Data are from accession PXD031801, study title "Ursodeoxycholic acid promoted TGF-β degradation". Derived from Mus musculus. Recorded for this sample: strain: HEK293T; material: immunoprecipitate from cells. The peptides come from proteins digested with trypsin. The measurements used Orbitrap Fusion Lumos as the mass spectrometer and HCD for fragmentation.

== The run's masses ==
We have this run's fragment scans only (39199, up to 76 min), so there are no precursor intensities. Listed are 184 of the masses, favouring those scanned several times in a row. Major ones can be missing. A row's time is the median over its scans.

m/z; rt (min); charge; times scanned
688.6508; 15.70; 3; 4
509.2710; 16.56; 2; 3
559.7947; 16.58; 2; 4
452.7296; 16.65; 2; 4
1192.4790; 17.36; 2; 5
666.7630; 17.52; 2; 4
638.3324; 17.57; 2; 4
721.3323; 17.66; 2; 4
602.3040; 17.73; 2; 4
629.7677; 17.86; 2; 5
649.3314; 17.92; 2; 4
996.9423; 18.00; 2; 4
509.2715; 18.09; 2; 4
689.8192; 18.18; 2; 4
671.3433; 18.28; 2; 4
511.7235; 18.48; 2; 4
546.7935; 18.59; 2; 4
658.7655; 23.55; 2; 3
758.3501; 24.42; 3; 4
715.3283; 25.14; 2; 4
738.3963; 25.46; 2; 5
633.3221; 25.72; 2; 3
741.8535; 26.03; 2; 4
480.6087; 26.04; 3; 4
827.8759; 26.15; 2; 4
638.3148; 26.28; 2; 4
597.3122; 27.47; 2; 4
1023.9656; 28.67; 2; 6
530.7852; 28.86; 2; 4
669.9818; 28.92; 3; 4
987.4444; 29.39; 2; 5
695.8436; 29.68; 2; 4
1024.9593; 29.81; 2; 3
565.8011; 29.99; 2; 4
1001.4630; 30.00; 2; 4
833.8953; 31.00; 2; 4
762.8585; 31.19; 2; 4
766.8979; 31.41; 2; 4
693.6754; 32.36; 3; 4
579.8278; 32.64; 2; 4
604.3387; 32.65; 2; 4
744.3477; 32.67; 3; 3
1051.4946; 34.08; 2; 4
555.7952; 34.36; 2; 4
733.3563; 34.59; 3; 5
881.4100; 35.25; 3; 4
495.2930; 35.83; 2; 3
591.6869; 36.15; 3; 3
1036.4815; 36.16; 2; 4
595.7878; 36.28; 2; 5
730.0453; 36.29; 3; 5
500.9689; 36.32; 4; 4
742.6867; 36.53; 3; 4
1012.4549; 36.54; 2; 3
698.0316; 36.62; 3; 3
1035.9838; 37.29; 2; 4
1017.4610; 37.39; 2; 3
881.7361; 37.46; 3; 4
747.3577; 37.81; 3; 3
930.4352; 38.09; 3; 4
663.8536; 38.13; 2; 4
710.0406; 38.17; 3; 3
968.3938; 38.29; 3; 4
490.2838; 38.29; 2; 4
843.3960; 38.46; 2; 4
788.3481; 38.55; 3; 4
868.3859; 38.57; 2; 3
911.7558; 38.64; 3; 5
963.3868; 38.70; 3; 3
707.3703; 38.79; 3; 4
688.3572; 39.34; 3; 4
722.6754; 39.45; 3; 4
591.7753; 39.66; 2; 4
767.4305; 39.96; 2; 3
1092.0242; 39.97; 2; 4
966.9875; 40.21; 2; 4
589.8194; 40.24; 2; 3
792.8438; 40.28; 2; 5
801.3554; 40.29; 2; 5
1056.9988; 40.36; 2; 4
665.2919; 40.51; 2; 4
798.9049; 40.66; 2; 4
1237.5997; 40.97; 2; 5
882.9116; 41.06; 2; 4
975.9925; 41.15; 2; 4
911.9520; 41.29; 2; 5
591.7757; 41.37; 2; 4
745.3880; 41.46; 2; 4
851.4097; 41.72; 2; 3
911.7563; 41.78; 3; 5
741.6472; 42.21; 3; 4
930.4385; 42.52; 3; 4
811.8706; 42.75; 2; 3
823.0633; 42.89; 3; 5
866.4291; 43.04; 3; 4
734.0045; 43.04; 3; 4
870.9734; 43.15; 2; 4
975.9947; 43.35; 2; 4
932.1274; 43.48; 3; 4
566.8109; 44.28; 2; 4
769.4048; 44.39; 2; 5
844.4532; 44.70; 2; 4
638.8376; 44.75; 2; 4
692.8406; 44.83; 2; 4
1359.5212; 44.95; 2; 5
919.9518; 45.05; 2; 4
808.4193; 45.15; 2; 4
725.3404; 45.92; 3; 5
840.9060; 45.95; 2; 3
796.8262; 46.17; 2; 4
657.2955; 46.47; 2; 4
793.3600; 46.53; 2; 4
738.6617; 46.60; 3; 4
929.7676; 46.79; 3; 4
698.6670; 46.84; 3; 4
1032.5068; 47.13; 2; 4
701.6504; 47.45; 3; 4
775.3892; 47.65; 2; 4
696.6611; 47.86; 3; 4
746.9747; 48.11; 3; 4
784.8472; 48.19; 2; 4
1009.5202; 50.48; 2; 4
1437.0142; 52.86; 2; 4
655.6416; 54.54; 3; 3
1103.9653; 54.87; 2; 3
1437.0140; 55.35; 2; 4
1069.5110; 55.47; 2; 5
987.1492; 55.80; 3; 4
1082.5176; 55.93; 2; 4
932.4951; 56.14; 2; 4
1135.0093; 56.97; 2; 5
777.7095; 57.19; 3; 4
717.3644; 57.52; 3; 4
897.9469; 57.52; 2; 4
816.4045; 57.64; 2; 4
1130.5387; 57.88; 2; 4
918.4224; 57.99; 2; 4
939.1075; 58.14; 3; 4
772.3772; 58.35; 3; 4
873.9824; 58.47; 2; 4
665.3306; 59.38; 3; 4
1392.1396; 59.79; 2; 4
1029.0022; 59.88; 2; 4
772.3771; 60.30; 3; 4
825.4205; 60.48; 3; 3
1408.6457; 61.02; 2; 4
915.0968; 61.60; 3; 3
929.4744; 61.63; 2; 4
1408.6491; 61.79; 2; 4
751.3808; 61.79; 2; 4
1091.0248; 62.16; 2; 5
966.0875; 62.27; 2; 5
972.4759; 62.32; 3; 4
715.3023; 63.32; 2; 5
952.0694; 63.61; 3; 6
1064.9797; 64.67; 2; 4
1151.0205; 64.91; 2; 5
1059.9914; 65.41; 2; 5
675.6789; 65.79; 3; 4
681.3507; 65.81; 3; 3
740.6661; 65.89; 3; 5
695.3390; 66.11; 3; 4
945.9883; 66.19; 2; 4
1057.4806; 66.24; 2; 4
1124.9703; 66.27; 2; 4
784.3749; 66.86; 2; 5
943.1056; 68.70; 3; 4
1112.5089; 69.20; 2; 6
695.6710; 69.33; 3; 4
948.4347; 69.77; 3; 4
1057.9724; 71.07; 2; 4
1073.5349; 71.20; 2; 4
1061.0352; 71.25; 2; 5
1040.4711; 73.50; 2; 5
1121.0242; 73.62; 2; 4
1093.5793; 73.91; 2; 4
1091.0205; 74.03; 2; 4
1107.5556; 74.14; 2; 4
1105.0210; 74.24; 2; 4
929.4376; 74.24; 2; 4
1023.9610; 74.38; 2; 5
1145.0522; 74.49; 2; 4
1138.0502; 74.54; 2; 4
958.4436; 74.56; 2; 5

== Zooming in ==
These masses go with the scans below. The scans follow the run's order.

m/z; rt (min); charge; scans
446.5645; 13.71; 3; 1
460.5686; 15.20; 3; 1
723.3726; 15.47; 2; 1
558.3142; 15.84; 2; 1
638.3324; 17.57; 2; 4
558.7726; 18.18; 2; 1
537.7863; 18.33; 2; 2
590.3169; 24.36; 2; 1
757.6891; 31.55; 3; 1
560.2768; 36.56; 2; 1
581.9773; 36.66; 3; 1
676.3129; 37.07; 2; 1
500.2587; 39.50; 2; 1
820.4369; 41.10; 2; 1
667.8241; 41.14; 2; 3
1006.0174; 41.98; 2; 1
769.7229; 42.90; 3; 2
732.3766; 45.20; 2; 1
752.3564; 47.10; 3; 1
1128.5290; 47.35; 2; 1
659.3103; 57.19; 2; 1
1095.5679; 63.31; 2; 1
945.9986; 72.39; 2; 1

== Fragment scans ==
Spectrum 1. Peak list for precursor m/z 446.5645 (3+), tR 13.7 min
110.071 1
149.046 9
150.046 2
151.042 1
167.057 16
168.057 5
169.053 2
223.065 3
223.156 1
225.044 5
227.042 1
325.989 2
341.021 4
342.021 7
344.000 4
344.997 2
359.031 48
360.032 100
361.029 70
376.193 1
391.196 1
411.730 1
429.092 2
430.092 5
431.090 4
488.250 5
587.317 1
Peaks accounted for: 391.196 [y3], 488.250 [y4], 587.317 [y5], 376.193 [b6^2], 223.156 [a2], 110.071 [imm(H)]
Best candidate: HIQKEDVPSER - very likely, 90%

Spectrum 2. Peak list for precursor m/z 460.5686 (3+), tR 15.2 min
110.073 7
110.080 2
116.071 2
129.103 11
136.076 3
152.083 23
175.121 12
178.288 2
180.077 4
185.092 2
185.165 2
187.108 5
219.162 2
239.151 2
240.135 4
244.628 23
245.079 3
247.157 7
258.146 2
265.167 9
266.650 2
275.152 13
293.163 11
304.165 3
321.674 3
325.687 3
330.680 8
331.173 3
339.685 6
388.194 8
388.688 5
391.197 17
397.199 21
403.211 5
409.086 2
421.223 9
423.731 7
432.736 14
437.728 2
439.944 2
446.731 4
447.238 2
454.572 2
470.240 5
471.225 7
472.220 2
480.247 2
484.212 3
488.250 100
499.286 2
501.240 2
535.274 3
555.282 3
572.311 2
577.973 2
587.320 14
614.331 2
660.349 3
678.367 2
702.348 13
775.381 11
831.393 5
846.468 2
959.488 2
Compared with scan 1, this peptide measures about 42.01 Da heavier. Shared peaks include scan 1's y3, y4 and y5. Moved by the same mass, divided by the ion's charge: scan 1's b6^2 to 397.199.
Peaks accounted for: 175.121 [y1], 304.165 [y2], 391.197 [y3], 488.250 [y4], 244.628 [y4^2], 587.320 [y5], 702.348 [y6], 831.393 [y7], 959.488 [y8], 480.247 [y8^2], 180.077 [b1], 293.163 [b2], 421.223 [b3], 678.367 [b5], 339.685 [b5^2], 397.199 [b6^2], 446.731 [b7^2], 470.240 [y4-H2O], 471.225 [y4-NH3], 535.274 [y9-H2O^2], 275.152 [b2-H2O], 403.211 [b3-H2O], 266.650 [b4-NH3^2], 660.349 [b5-H2O], 330.680 [b5-H2O^2], 331.173 [b5-NH3^2], 775.381 [b6-H2O], 388.194 [b6-H2O^2], 388.688 [b6-NH3^2], 437.728 [b7-H2O^2], 152.083 [a1], 265.167 [a2], 454.572 [precursor-H2O^3], 185.092 [internal-PS], 240.135 [internal-KE-H2O], 245.079 [internal-ED], 258.146 [internal-KE], 110.073 [imm(H)]
Best candidate: [Acetyl]-HIQKEDVPSER - very likely, 90%

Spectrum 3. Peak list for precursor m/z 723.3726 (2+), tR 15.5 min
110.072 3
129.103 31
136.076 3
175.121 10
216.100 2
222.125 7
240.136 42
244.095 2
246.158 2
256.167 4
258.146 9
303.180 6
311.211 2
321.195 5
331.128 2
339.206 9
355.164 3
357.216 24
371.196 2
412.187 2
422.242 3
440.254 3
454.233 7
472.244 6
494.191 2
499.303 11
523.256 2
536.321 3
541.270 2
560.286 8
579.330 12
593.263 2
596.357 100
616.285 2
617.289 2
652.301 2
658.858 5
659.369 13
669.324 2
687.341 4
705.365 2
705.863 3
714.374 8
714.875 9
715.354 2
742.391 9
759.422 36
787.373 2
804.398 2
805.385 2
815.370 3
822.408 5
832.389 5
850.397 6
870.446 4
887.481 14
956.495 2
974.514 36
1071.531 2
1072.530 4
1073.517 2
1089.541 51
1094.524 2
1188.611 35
Peaks accounted for: 175.121 [y1], 303.180 [y2], 499.303 [y4], 596.357 [y5], 759.422 [y6], 887.481 [y7], 974.514 [y8], 1089.541 [y9], 1188.611 [y10], 658.858 [y11^2], 258.146 [b2], 357.216 [b3], 472.244 [b4], 687.341 [b6], 850.397 [b7], 579.330 [y5-NH3], 742.391 [y6-NH3], 870.446 [y7-NH3], 956.495 [y8-H2O], 1071.531 [y9-H2O], 240.136 [b2-H2O], 339.206 [b3-H2O], 454.233 [b4-H2O], 541.270 [b5-H2O], 669.324 [b6-H2O], 832.389 [b7-H2O], 822.408 [a7], 714.374 [precursor-H2O^2], 216.100 [internal-SQ], 331.128 [internal-DSQ], 422.242 [internal-PPVQ], 494.191 [internal-DSQY], 136.076 [imm(Y)], 714.875 [precursor-H2O^2 M+1]
Best candidate: EKVDSQYPPVQR - near certain, 99%

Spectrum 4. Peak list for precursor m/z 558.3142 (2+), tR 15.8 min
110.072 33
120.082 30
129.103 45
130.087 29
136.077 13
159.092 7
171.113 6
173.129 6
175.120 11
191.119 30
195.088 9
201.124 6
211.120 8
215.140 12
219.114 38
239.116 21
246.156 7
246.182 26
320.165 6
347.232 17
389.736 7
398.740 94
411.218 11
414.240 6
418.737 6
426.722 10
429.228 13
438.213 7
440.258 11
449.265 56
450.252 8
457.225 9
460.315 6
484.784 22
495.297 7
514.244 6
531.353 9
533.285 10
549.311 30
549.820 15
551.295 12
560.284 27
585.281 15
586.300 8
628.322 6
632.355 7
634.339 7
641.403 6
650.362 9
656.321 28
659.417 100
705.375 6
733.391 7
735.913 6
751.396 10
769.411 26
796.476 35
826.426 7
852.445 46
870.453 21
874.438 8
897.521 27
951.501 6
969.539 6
Peaks accounted for: 246.182 [y2], 347.232 [y3], 460.315 [y4], 531.353 [y5], 659.417 [y7], 796.476 [y8], 398.740 [y8^2], 897.521 [y9], 449.265 [y9^2], 484.784 [y10^2], 219.114 [b2], 320.165 [b3], 457.225 [b4], 514.244 [b5], 585.281 [b6], 656.321 [b7], 769.411 [b8], 870.453 [b9], 129.103 [y1-H2O], 130.087 [y1-NH3], 641.403 [y7-H2O], 389.736 [y8-H2O^2], 440.258 [y9-H2O^2], 751.396 [b8-H2O], 852.445 [b9-H2O], 426.722 [b9-H2O^2], 951.501 [b10-H2O], 191.119 [a2], 429.228 [a4], 628.322 [a7], 549.311 [precursor-H2O^2], 173.129 [internal-TV-CO], 195.088 [internal-HG], 201.124 [internal-TV], 211.120 [internal-TH-CO], 215.140 [internal-LT], 239.116 [internal-TH], 110.072 [imm(H)], 120.082 [imm(F)]
Best candidate: FATHGAALTVK - near certain, 99%

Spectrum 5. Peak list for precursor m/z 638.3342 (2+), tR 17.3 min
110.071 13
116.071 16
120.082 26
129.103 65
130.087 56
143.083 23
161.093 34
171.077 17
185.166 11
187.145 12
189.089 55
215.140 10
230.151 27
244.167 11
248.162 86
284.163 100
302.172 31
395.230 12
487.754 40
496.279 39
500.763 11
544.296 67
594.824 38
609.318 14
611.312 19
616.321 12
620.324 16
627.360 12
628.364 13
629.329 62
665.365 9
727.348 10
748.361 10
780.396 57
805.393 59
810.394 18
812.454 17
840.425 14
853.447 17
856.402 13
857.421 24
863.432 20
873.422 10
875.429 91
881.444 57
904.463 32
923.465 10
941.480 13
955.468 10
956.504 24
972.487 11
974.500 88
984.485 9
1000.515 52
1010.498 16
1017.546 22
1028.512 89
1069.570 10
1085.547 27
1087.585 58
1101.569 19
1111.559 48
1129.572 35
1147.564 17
Peaks accounted for: 248.162 [y2], 810.394 [y7], 1147.564 [y10], 230.151 [b2], 629.329 [b5], 840.425 [b7], 941.480 [b8], 1028.512 [b9], 1129.572 [b10], 129.103 [y1-H2O], 130.087 [y1-NH3], 923.465 [b8-H2O], 1010.498 [b9-H2O], 1111.559 [b10-H2O], 1000.515 [a9], 1101.569 [a10], 110.071 [imm(H)]
Best candidate: KTVHYNPTSTK - very likely, 90%

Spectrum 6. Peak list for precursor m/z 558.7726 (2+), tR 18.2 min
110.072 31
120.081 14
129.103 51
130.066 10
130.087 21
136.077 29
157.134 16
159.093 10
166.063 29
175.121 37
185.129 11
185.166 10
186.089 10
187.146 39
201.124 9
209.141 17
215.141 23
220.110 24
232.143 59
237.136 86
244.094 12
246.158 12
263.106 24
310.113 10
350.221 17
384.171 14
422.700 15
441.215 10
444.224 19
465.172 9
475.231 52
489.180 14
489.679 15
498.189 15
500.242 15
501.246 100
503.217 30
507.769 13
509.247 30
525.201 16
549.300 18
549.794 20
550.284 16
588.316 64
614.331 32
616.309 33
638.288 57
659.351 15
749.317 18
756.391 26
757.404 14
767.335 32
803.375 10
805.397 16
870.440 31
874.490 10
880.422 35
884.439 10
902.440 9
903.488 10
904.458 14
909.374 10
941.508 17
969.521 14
Peaks accounted for: 175.121 [y1], 232.143 [y2], 444.224 [y4], 501.246 [y5], 614.331 [y6], 767.335 [y7], 384.171 [y7^2], 880.422 [y8], 509.247 [y9^2], 237.136 [b2], 350.221 [b3], 616.309 [b5], 749.317 [y7-H2O], 500.242 [y9-H2O^2], 209.141 [a2], 588.316 [a5], 110.072 [imm(H)]
Best candidate: VHIEIGPDGR plus an aluminium ion in place of three protons (+23.958 Da), site not determined - very likely, 90%

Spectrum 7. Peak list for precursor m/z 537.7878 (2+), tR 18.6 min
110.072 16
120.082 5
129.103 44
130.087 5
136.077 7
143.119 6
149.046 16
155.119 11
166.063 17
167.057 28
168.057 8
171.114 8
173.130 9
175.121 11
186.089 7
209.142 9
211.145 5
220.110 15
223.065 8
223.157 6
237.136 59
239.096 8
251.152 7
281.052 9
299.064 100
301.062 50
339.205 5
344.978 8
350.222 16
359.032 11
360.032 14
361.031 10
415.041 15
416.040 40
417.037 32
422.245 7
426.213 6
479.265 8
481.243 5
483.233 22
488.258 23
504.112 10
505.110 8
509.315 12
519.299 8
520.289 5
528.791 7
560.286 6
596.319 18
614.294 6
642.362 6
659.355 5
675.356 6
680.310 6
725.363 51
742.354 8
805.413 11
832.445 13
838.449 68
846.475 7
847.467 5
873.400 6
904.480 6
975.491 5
Compared with scan 6, this peptide measures about 41.97 Da lighter. The peaks in common include that scan's b2, b3 and y1. Moved by the same mass, divided by the ion's charge: scan 6's y7 to 725.363, y8 to 838.449, y9^2 to 488.258.
Peaks accounted for: 175.121 [y1], 426.213 [y4], 483.233 [y5], 596.319 [y6], 725.363 [y7], 838.449 [y8], 488.258 [y9^2], 237.136 [b2], 350.222 [b3], 479.265 [b4], 209.142 [a2], 528.791 [precursor-H2O^2], 110.072 [imm(H)]
Best candidate: VHIEIGPD[Dehydrated]GR - very likely, 85%; else none of these - long shot, 15%

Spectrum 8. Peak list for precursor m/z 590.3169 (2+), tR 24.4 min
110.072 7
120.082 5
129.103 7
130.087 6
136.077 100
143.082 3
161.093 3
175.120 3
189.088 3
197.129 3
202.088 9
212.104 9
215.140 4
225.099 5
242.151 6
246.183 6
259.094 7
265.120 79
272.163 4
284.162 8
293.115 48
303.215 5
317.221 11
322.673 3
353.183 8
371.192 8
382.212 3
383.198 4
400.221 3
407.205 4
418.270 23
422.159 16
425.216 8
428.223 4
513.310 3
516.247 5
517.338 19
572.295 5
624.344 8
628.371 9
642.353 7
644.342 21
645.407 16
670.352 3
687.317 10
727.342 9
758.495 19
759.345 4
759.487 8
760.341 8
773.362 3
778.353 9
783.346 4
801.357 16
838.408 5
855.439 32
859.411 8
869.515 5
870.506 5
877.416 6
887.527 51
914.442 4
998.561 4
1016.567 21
Peaks accounted for: 246.183 [y2], 317.221 [y3], 418.270 [y4], 517.338 [y5], 887.527 [y8], 1016.567 [y9], 293.115 [b2], 422.159 [b3], 129.103 [y1-H2O], 130.087 [y1-NH3], 628.371 [y6-NH3], 869.515 [y8-H2O], 870.506 [y8-NH3], 998.561 [y9-H2O], 265.120 [a2], 242.151 [internal-LQ], 259.094 [internal-EE], 272.163 [internal-VTA], 400.221 [internal-QVTA], 136.077 [imm(Y)]
Best candidate: YEELQVTAVK - near certain, 99%
Likely interfering peptide: HSTVFDNLPNPEDRK (3+), giving 225.099 [b2], 303.215 [y2], 425.216 [b4], 644.342 [y5], 687.317 [b6], 801.357 [b7], 855.439 [y7], 914.442 [b8]

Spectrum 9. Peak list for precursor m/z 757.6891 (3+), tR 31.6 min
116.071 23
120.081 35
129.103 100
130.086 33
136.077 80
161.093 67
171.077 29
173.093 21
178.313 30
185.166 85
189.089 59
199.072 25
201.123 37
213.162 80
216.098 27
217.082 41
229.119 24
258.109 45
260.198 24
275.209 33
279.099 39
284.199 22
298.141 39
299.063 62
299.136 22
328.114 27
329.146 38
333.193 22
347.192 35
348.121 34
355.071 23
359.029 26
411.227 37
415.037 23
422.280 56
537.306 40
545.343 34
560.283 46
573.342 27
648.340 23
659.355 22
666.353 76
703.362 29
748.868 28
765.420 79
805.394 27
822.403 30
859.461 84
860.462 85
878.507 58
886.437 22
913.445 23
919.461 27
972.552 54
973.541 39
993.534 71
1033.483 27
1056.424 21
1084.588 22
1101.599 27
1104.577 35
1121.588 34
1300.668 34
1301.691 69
Peaks accounted for: 275.209 [y2], 422.280 [y3], 537.306 [y4], 666.353 [y5], 765.420 [y6], 878.507 [y7], 993.534 [y8], 1121.588 [y9], 748.868 [y12^2], 805.394 [y13^2], 913.445 [y15^2], 189.089 [b2], 129.103 [y1-H2O], 130.086 [y1-NH3], 648.340 [y5-H2O], 1104.577 [y9-NH3], 1033.483 [y17-NH3^2], 171.077 [b2-H2O], 299.136 [b3-H2O], 161.093 [a2], 120.081 [imm(F)]
Best candidate: TSQESELNNM[Oxidation]QDLVEDFKK - near certain, 99%

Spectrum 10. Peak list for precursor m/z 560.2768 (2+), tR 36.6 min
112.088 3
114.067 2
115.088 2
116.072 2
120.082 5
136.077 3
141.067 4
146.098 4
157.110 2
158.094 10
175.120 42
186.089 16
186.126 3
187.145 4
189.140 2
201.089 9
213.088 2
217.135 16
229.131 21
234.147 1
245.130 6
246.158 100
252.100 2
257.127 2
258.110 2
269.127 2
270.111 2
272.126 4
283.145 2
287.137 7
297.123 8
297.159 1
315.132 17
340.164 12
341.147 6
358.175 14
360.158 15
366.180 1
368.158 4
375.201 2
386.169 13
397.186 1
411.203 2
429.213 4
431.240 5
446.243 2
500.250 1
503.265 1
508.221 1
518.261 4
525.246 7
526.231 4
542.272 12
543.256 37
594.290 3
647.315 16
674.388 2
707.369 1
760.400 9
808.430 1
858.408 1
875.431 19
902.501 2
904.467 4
Peaks accounted for: 175.120 [y1], 431.240 [y4], 647.315 [y6], 760.400 [y7], 875.431 [y8], 245.130 [b2], 360.158 [b3], 157.110 [y1-H2O], 158.094 [y1-NH3], 542.272 [y5-H2O], 543.256 [y5-NH3], 858.408 [y8-NH3], 429.213 [y8-H2O^2], 146.098 [a1], 217.135 [a2], 257.127 [internal-AAN], 272.126 [internal-EAA], 386.169 [internal-EAAN], 112.088 [imm(R-NH3)], 120.082 [imm(F)]
Best candidate: [Delta:H(2)C(2)]-FADLSEAANR - very likely, 85%; else none of these - long shot, 15%

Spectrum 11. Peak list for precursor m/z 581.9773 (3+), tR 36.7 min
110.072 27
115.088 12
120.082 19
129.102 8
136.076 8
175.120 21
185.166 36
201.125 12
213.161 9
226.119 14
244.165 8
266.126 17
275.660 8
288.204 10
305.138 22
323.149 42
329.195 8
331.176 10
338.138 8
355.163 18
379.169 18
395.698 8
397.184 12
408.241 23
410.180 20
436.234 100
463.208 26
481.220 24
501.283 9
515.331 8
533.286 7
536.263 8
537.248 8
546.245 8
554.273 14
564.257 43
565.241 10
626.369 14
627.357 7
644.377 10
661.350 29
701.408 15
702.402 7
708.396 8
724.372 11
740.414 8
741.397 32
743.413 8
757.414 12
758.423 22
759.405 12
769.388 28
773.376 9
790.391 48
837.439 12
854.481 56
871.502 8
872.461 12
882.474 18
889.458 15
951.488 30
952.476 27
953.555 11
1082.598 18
Peaks accounted for: no assignments
Best candidate: no confident match

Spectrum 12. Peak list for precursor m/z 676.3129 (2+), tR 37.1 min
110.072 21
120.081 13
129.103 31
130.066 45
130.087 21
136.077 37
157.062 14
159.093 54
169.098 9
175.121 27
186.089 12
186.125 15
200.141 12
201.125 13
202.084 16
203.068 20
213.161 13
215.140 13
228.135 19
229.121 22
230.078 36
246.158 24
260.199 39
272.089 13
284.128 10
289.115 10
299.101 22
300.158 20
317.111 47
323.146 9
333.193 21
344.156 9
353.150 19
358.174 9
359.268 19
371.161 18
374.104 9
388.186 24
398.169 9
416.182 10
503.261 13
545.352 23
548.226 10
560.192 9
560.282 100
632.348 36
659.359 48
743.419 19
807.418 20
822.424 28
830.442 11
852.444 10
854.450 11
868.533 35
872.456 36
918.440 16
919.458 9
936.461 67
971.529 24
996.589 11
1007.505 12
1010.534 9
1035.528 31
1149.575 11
Peaks accounted for: 260.199 [y2], 359.268 [y3], 545.352 [y4], 807.418 [y6], 936.461 [y7], 1035.528 [y8], 1149.575 [y9], 203.068 [b2], 317.111 [b3], 416.182 [b4], 129.103 [y1-H2O], 130.087 [y1-NH3], 743.419 [y6-CH4SO], 872.456 [y7-CH4SO], 918.440 [y7-H2O], 971.529 [y8-CH4SO], 299.101 [b3-H2O], 398.169 [b4-H2O], 289.115 [a3], 388.186 [a4], 548.226 [internal-M[Oxidation]DWV], 159.093 [imm(W)]
Best candidate: SN[Deamidated]NVEM[Oxidation]DWVLK - very likely, 95%

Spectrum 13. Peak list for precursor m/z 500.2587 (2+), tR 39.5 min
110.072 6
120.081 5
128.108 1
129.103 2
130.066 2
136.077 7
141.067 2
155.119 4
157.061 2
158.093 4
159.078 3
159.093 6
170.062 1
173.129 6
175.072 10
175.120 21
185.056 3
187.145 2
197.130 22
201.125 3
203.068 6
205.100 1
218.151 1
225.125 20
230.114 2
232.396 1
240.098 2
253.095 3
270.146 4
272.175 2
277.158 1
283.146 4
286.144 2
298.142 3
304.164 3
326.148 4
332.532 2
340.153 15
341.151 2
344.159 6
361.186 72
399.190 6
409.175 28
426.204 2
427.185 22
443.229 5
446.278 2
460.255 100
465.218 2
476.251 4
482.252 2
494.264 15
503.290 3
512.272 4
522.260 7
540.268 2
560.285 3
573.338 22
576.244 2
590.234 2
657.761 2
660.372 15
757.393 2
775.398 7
Peaks accounted for: 175.120 [y1], 304.164 [y2], 361.186 [y3], 460.255 [y4], 573.338 [y5], 660.372 [y6], 775.398 [y7], 225.125 [b2], 340.153 [b3], 427.185 [b4], 540.268 [b5], 158.093 [y1-NH3], 344.159 [y3-NH3], 443.229 [y4-NH3], 757.393 [y7-H2O], 409.175 [b4-H2O], 522.260 [b5-H2O], 197.130 [a2], 399.190 [a4], 512.272 [a5], 173.129 [internal-SI-CO], 175.072 [internal-DS-CO], 185.056 [internal-DS-H2O], 201.125 [internal-SI], 203.068 [internal-DS], 286.144 [internal-VGE]
Best candidate: Q[Ammonia-loss]LDSIVGER - likely, 75%; else none of these - long shot, 25%

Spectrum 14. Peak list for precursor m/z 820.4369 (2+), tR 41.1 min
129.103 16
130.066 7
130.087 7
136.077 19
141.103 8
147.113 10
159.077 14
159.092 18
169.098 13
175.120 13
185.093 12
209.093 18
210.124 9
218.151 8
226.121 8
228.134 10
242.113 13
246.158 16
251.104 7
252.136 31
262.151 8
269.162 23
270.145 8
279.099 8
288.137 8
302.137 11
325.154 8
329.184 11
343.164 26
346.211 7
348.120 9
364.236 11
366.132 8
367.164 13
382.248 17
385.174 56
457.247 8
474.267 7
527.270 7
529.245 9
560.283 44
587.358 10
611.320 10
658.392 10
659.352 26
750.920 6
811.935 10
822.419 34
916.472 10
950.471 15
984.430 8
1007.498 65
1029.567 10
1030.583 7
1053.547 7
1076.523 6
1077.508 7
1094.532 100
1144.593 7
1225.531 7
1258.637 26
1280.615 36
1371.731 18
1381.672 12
Peaks accounted for: 147.113 [y1], 218.151 [y2], 346.211 [y3], 474.267 [y4], 587.358 [y5], 658.392 [y6], 916.472 [y8], 1029.567 [y9], 1144.593 [y10], 1258.637 [y11], 1371.731 [y12], 269.162 [b2], 382.248 [b3], 611.320 [b5], 527.270 [b9^2], 129.103 [y1-H2O], 130.087 [y1-NH3], 329.184 [y3-NH3], 457.247 [y4-NH3], 252.136 [b2-NH3], 364.236 [b3-H2O], 811.935 [precursor-NH3^2], 343.164 [internal-LND]
Best candidate: [Delta:H(2)C(2)]-NKLNDLEEALQQAK - likely, 80%; else none of these - long shot, 20%

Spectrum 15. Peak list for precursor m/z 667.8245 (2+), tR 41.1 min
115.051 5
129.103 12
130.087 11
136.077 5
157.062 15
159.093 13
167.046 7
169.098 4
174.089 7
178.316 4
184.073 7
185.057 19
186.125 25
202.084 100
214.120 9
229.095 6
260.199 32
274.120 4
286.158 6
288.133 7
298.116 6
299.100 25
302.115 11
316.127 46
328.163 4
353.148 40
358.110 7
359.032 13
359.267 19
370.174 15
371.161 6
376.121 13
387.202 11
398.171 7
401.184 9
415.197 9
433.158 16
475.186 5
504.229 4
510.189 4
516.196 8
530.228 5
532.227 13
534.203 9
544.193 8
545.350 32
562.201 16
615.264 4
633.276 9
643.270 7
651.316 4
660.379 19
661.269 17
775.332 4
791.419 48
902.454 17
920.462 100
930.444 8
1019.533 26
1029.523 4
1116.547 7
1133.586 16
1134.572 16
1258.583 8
Compared with scan 12, this peptide measures about 16.98 Da lighter. Shared peaks include that scan's y2, y3 and y4.
Peaks accounted for: 260.199 [y2], 359.267 [y3], 545.350 [y4], 660.379 [y5], 791.419 [y6], 920.462 [y7], 1019.533 [y8], 1133.586 [y9], 202.084 [b2], 316.127 [b3], 415.197 [b4], 129.103 [y1-H2O], 130.087 [y1-NH3], 902.454 [y7-H2O], 1116.547 [y9-NH3], 184.073 [b2-H2O], 185.057 [b2-NH3], 298.116 [b3-H2O], 299.100 [b3-NH3], 398.171 [b4-NH3], 174.089 [a2], 288.133 [a3], 387.202 [a4], 186.125 [internal-NV-CO], 214.120 [internal-NV], 229.095 [internal-NN], 274.120 [internal-DW-CO], 286.158 [internal-WV], 302.115 [internal-DW], 328.163 [internal-NNV], 358.110 [internal-EMD-H2O], 376.121 [internal-EMD], 401.184 [internal-DWV], 433.158 [internal-MDW], 532.227 [internal-MDWV], 562.201 [internal-EMDW], 159.093 [imm(W)]
Best candidate: SNNVEMDWVLK - near certain, 99%

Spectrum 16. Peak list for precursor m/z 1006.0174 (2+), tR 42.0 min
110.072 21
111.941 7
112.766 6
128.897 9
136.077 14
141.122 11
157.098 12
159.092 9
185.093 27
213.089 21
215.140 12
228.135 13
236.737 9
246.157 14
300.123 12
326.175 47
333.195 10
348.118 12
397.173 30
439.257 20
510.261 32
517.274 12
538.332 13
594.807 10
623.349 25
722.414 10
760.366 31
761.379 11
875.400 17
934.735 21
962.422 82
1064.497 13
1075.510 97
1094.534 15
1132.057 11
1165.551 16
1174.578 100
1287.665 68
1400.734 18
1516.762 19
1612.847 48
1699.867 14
Peaks accounted for: 517.274 [y5], 760.366 [y7], 875.400 [y8], 962.422 [y9], 1075.510 [y10], 1174.578 [y11], 1287.665 [y12], 1400.734 [y13], 1612.847 [y15], 1699.867 [y16], 215.140 [b2], 157.098 [internal-PS-CO], 185.093 [internal-PS], 213.089 [internal-PD], 300.123 [internal-SPD], 326.175 [internal-PDI], 397.173 [internal-PSPD], 439.257 [internal-PDII], 510.261 [internal-PSPDI], 538.332 [internal-PDIIV], 623.349 [internal-PSPDII]
Best candidate: LTPSPDIIVLSDNEASSPR - near certain, 99%

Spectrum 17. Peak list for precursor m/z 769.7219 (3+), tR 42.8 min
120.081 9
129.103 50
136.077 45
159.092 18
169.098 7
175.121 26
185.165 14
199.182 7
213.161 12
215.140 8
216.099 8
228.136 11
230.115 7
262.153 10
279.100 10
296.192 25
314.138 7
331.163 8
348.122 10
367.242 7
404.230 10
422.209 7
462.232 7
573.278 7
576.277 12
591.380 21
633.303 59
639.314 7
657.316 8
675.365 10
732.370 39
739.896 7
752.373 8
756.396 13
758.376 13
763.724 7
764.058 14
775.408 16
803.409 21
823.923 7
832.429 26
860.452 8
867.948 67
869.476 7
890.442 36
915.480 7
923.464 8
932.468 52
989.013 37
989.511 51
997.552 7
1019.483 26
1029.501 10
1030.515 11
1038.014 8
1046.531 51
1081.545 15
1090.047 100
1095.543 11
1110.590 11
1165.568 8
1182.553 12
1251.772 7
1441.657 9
Peaks accounted for: 175.121 [y1], 591.380 [y4], 296.192 [y4^2], 404.230 [y6^2], 675.365 [y11^2], 739.896 [y12^2], 775.408 [y13^2], 832.429 [y14^2], 867.948 [y15^2], 932.468 [y16^2], 989.013 [y17^2], 1046.531 [y18^2], 1090.047 [y19^2], 331.163 [b3], 758.376 [b7], 1029.501 [b10], 823.923 [y14-NH3^2], 923.464 [y16-H2O^2], 1038.014 [y18-NH3^2], 1081.545 [y19-NH3^2], 314.138 [b3-NH3], 763.724 [precursor-H2O^3], 764.058 [precursor-NH3^3], 215.140 [internal-LT], 230.115 [internal-TQ], 120.081 [imm(F)], 989.511 [y17^2 M+1]
Best candidate: KSDLEANAEALTQETDFLRR - near certain, 99%

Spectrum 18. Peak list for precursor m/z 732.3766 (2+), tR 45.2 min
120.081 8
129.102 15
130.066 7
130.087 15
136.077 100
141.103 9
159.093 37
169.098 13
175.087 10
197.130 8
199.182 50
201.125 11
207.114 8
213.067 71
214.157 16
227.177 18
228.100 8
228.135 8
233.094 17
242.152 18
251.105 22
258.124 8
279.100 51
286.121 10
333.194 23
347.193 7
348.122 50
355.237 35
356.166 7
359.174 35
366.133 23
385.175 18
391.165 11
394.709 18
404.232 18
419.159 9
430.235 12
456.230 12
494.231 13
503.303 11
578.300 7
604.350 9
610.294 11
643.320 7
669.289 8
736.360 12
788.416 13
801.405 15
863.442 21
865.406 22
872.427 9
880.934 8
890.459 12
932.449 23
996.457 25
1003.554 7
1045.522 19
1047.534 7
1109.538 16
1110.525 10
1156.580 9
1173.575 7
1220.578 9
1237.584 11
Peaks accounted for: 347.193 [y3], 494.231 [y4], 736.360 [y6], 865.406 [y7], 996.457 [y8], 1109.538 [y9], 1237.584 [y10], 227.177 [b2], 355.237 [b3], 129.102 [y1-H2O], 130.087 [y1-NH3], 430.235 [y4-CH4SO], 801.405 [y7-CH4SO], 932.449 [y8-CH4SO], 1220.578 [y10-NH3], 610.294 [y10-H2O^2], 199.182 [a2], 348.122 [internal-M[Oxidation]AE]
Best candidate: LIQLMEEIM[Oxidation]AEK - near certain, 99%

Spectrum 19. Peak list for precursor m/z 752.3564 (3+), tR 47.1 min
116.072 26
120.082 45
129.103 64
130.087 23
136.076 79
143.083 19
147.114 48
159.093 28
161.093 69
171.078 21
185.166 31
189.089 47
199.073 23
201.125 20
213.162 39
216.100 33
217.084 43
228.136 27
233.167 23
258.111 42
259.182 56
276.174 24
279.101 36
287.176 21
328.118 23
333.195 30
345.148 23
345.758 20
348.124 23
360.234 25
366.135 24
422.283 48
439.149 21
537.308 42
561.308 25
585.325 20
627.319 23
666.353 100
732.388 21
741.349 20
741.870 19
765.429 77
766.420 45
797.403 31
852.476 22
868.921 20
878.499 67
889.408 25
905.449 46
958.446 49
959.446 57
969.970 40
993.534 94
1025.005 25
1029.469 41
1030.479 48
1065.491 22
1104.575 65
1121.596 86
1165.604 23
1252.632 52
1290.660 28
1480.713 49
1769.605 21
Relative to scan 9, the neutral mass is about 16.00 Da lighter. Shared peaks include that scan's b2, y3, y4, y5, y6, y7, y8 and y9. Shifted by that mass, divided by the ion's charge: scan 9's y13^2 to 797.403, y15^2 to 905.449.
Peaks accounted for: 147.114 [y1], 422.283 [y3], 537.308 [y4], 666.353 [y5], 765.429 [y6], 878.499 [y7], 993.534 [y8], 1121.596 [y9], 561.308 [y9^2], 1252.632 [y10], 1480.713 [y12], 797.403 [y13^2], 905.449 [y15^2], 969.970 [y16^2], 189.089 [b2], 889.408 [b8], 129.103 [y1-H2O], 130.087 [y1-NH3], 1104.575 [y9-NH3], 1025.005 [y17-H2O^2], 171.078 [b2-H2O], 161.093 [a2], 185.166 [internal-LV-CO], 199.073 [internal-ES-H2O], 213.162 [internal-LV], 216.100 [internal-SQ], 217.084 [internal-ES], 228.136 [internal-LN], 258.111 [internal-QE], 276.174 [internal-FK], 120.082 [imm(F)]
Best candidate: TSQESELNNMQDLVEDFKK - near certain, 99%

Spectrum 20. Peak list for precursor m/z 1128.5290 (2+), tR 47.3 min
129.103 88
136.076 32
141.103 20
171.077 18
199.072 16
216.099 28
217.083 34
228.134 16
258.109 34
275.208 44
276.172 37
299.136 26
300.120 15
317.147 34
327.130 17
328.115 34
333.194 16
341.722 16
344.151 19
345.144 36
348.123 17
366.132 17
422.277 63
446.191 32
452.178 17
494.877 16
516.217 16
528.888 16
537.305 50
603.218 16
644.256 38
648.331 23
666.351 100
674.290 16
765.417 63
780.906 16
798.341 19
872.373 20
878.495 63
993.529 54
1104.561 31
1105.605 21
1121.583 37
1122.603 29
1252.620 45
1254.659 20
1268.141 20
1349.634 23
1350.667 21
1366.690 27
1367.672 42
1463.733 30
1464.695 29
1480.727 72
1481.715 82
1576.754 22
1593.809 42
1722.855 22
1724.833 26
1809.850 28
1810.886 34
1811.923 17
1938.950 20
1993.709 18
Peaks accounted for: 275.208 [y2], 422.277 [y3], 537.305 [y4], 666.351 [y5], 765.417 [y6], 878.495 [y7], 993.529 [y8], 1121.583 [y9], 1252.620 [y10], 1366.690 [y11], 1480.727 [y12], 1593.809 [y13], 1722.855 [y14], 1809.850 [y15], 1938.950 [y16], 317.147 [b3], 446.191 [b4], 129.103 [y1-H2O], 648.331 [y5-H2O], 1104.561 [y9-NH3], 1349.634 [y11-NH3], 1576.754 [y13-NH3], 171.077 [b2-H2O], 299.136 [b3-H2O], 300.120 [b3-NH3], 644.256 [b6-H2O], 872.373 [b8-NH3], 199.072 [internal-ES-H2O], 216.099 [internal-SQ], 217.083 [internal-ES], 228.134 [internal-LN], 258.109 [internal-QE], 276.172 [internal-FK], 327.130 [internal-SQE-H2O], 345.144 [internal-SQE]
Best candidate: TSQESELNNMQDLVEDFKK at M+1 - near certain, 99%

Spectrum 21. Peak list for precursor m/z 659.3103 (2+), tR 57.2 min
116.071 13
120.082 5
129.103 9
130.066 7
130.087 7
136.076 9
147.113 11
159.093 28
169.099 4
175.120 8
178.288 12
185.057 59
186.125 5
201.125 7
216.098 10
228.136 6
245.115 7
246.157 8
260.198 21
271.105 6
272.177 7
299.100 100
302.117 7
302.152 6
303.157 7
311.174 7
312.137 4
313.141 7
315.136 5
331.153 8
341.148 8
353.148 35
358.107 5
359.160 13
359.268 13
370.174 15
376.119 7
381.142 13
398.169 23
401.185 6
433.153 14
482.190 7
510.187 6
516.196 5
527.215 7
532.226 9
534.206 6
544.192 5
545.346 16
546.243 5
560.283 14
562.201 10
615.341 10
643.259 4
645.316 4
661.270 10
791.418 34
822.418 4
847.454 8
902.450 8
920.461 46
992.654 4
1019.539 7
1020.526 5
Compared with scan 15, the neutral mass is about 17.03 Da lighter. The peaks in common include scan 15's y2, y3, y4, y6, y7 and y8. Moved by the same mass: that scan's b2 to 185.057, b3 to 299.100, b4 to 398.169.
Peaks accounted for: 147.113 [y1], 260.198 [y2], 359.268 [y3], 545.346 [y4], 791.418 [y6], 920.461 [y7], 1019.539 [y8], 185.057 [b2], 299.100 [b3], 398.169 [b4], 527.215 [b5], 129.103 [y1-H2O], 130.087 [y1-NH3], 902.450 [y7-H2O], 381.142 [b4-NH3], 510.187 [b5-NH3], 271.105 [a3], 370.174 [a4], 302.117 [internal-DW], 358.107 [internal-EMD-H2O], 376.119 [internal-EMD], 401.185 [internal-DWV], 433.153 [internal-MDW], 532.226 [internal-MDWV], 562.201 [internal-EMDW], 159.093 [imm(W)]
Best candidate: SN[Ammonia-loss]NVEMDWVLK - likely, 70%; else none of these - long shot, 30%

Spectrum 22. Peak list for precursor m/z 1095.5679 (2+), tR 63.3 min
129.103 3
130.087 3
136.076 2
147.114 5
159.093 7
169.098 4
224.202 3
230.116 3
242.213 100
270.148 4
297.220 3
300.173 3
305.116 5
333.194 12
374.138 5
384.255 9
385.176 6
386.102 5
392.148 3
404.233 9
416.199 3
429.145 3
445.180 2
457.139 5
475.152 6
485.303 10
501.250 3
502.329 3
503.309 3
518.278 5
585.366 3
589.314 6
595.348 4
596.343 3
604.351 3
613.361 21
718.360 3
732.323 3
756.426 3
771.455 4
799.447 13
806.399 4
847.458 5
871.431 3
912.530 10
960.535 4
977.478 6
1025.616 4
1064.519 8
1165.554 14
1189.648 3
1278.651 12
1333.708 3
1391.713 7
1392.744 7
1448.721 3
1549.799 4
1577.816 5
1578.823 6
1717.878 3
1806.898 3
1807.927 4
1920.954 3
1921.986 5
Peaks accounted for: 147.114 [y1], 333.194 [y2], 404.233 [y3], 518.278 [y4], 589.314 [y5], 718.360 [y6], 977.478 [y9], 1064.519 [y10], 1165.554 [y11], 1278.651 [y12], 1391.713 [y13], 1577.816 [y14], 1806.898 [y16], 1920.954 [y17], 912.530 [b7], 1025.616 [b8], 129.103 [y1-H2O], 130.087 [y1-NH3], 501.250 [y4-NH3], 595.348 [b5-H2O], 416.199 [internal-TQW], 159.093 [imm(W)], 1578.823 [y14 M+1]
Best candidate: RINTQWLLTSGTTEANAWK - near certain, 99%

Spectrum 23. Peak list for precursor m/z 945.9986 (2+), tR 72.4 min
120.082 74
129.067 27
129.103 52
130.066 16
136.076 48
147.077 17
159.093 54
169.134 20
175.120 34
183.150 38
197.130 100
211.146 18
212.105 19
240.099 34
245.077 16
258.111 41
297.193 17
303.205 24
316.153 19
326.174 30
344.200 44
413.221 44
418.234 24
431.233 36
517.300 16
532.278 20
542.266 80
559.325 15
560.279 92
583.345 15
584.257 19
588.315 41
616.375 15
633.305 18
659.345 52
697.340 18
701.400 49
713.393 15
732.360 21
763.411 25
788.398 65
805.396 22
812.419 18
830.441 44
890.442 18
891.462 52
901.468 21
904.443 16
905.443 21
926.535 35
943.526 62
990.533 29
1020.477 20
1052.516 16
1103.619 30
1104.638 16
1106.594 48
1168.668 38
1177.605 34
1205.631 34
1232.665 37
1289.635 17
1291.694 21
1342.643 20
Peaks accounted for: 303.205 [y3], 418.234 [y4], 517.300 [y5], 616.375 [y6], 763.411 [y7], 891.462 [y8], 990.533 [y9], 1103.619 [y10], 1232.665 [y11], 197.130 [b2], 344.200 [b3], 431.233 [b4], 560.279 [b5], 659.345 [b6], 788.398 [b7], 901.468 [b8], 129.103 [y1-H2O], 926.535 [y9-CH4SO], 1168.668 [y11-CH4SO], 413.221 [b4-H2O], 542.266 [b5-H2O], 169.134 [a2], 532.278 [a5], 316.153 [internal-SEV], 120.082 [imm(F)]
Best candidate: [Delta:H(2)C(2)]-LGFSEVELVQM[Oxidation]VVDGVK - very likely, 90%

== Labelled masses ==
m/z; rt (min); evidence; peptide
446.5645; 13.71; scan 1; HIQKEDVPSER
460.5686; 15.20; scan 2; [Acetyl]-HIQKEDVPSER
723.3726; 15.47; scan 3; EKVDSQYPPVQR
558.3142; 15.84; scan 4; FATHGAALTVK
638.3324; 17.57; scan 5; KTVHYNPTSTK
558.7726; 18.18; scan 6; VHIEIGPDGR, carrying an aluminium ion in place of three protons (+23.958 Da) at an undetermined site
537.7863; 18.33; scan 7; VHIEIGPD[Dehydrated]GR
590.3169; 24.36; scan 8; YEELQVTAVK
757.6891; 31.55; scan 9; TSQESELNNM[Oxidation]QDLVEDFKK
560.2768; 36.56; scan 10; [Delta:H(2)C(2)]-FADLSEAANR
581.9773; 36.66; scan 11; no label
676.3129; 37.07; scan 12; SN[Deamidated]NVEM[Oxidation]DWVLK
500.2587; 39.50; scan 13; Q[Ammonia-loss]LDSIVGER (uncertain)
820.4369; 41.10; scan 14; [Delta:H(2)C(2)]-NKLNDLEEALQQAK (uncertain)
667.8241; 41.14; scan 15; SNNVEMDWVLK
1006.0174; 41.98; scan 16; LTPSPDIIVLSDNEASSPR
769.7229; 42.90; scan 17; KSDLEANAEALTQETDFLRR
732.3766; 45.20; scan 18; LIQLMEEIM[Oxidation]AEK
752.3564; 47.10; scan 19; TSQESELNNMQDLVEDFKK
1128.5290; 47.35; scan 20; TSQESELNNMQDLVEDFKK at M+1
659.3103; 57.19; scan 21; SN[Ammonia-loss]NVEMDWVLK (uncertain)
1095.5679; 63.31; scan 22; RINTQWLLTSGTTEANAWK
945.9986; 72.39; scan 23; [Delta:H(2)C(2)]-LGFSEVELVQM[Oxidation]VVDGVK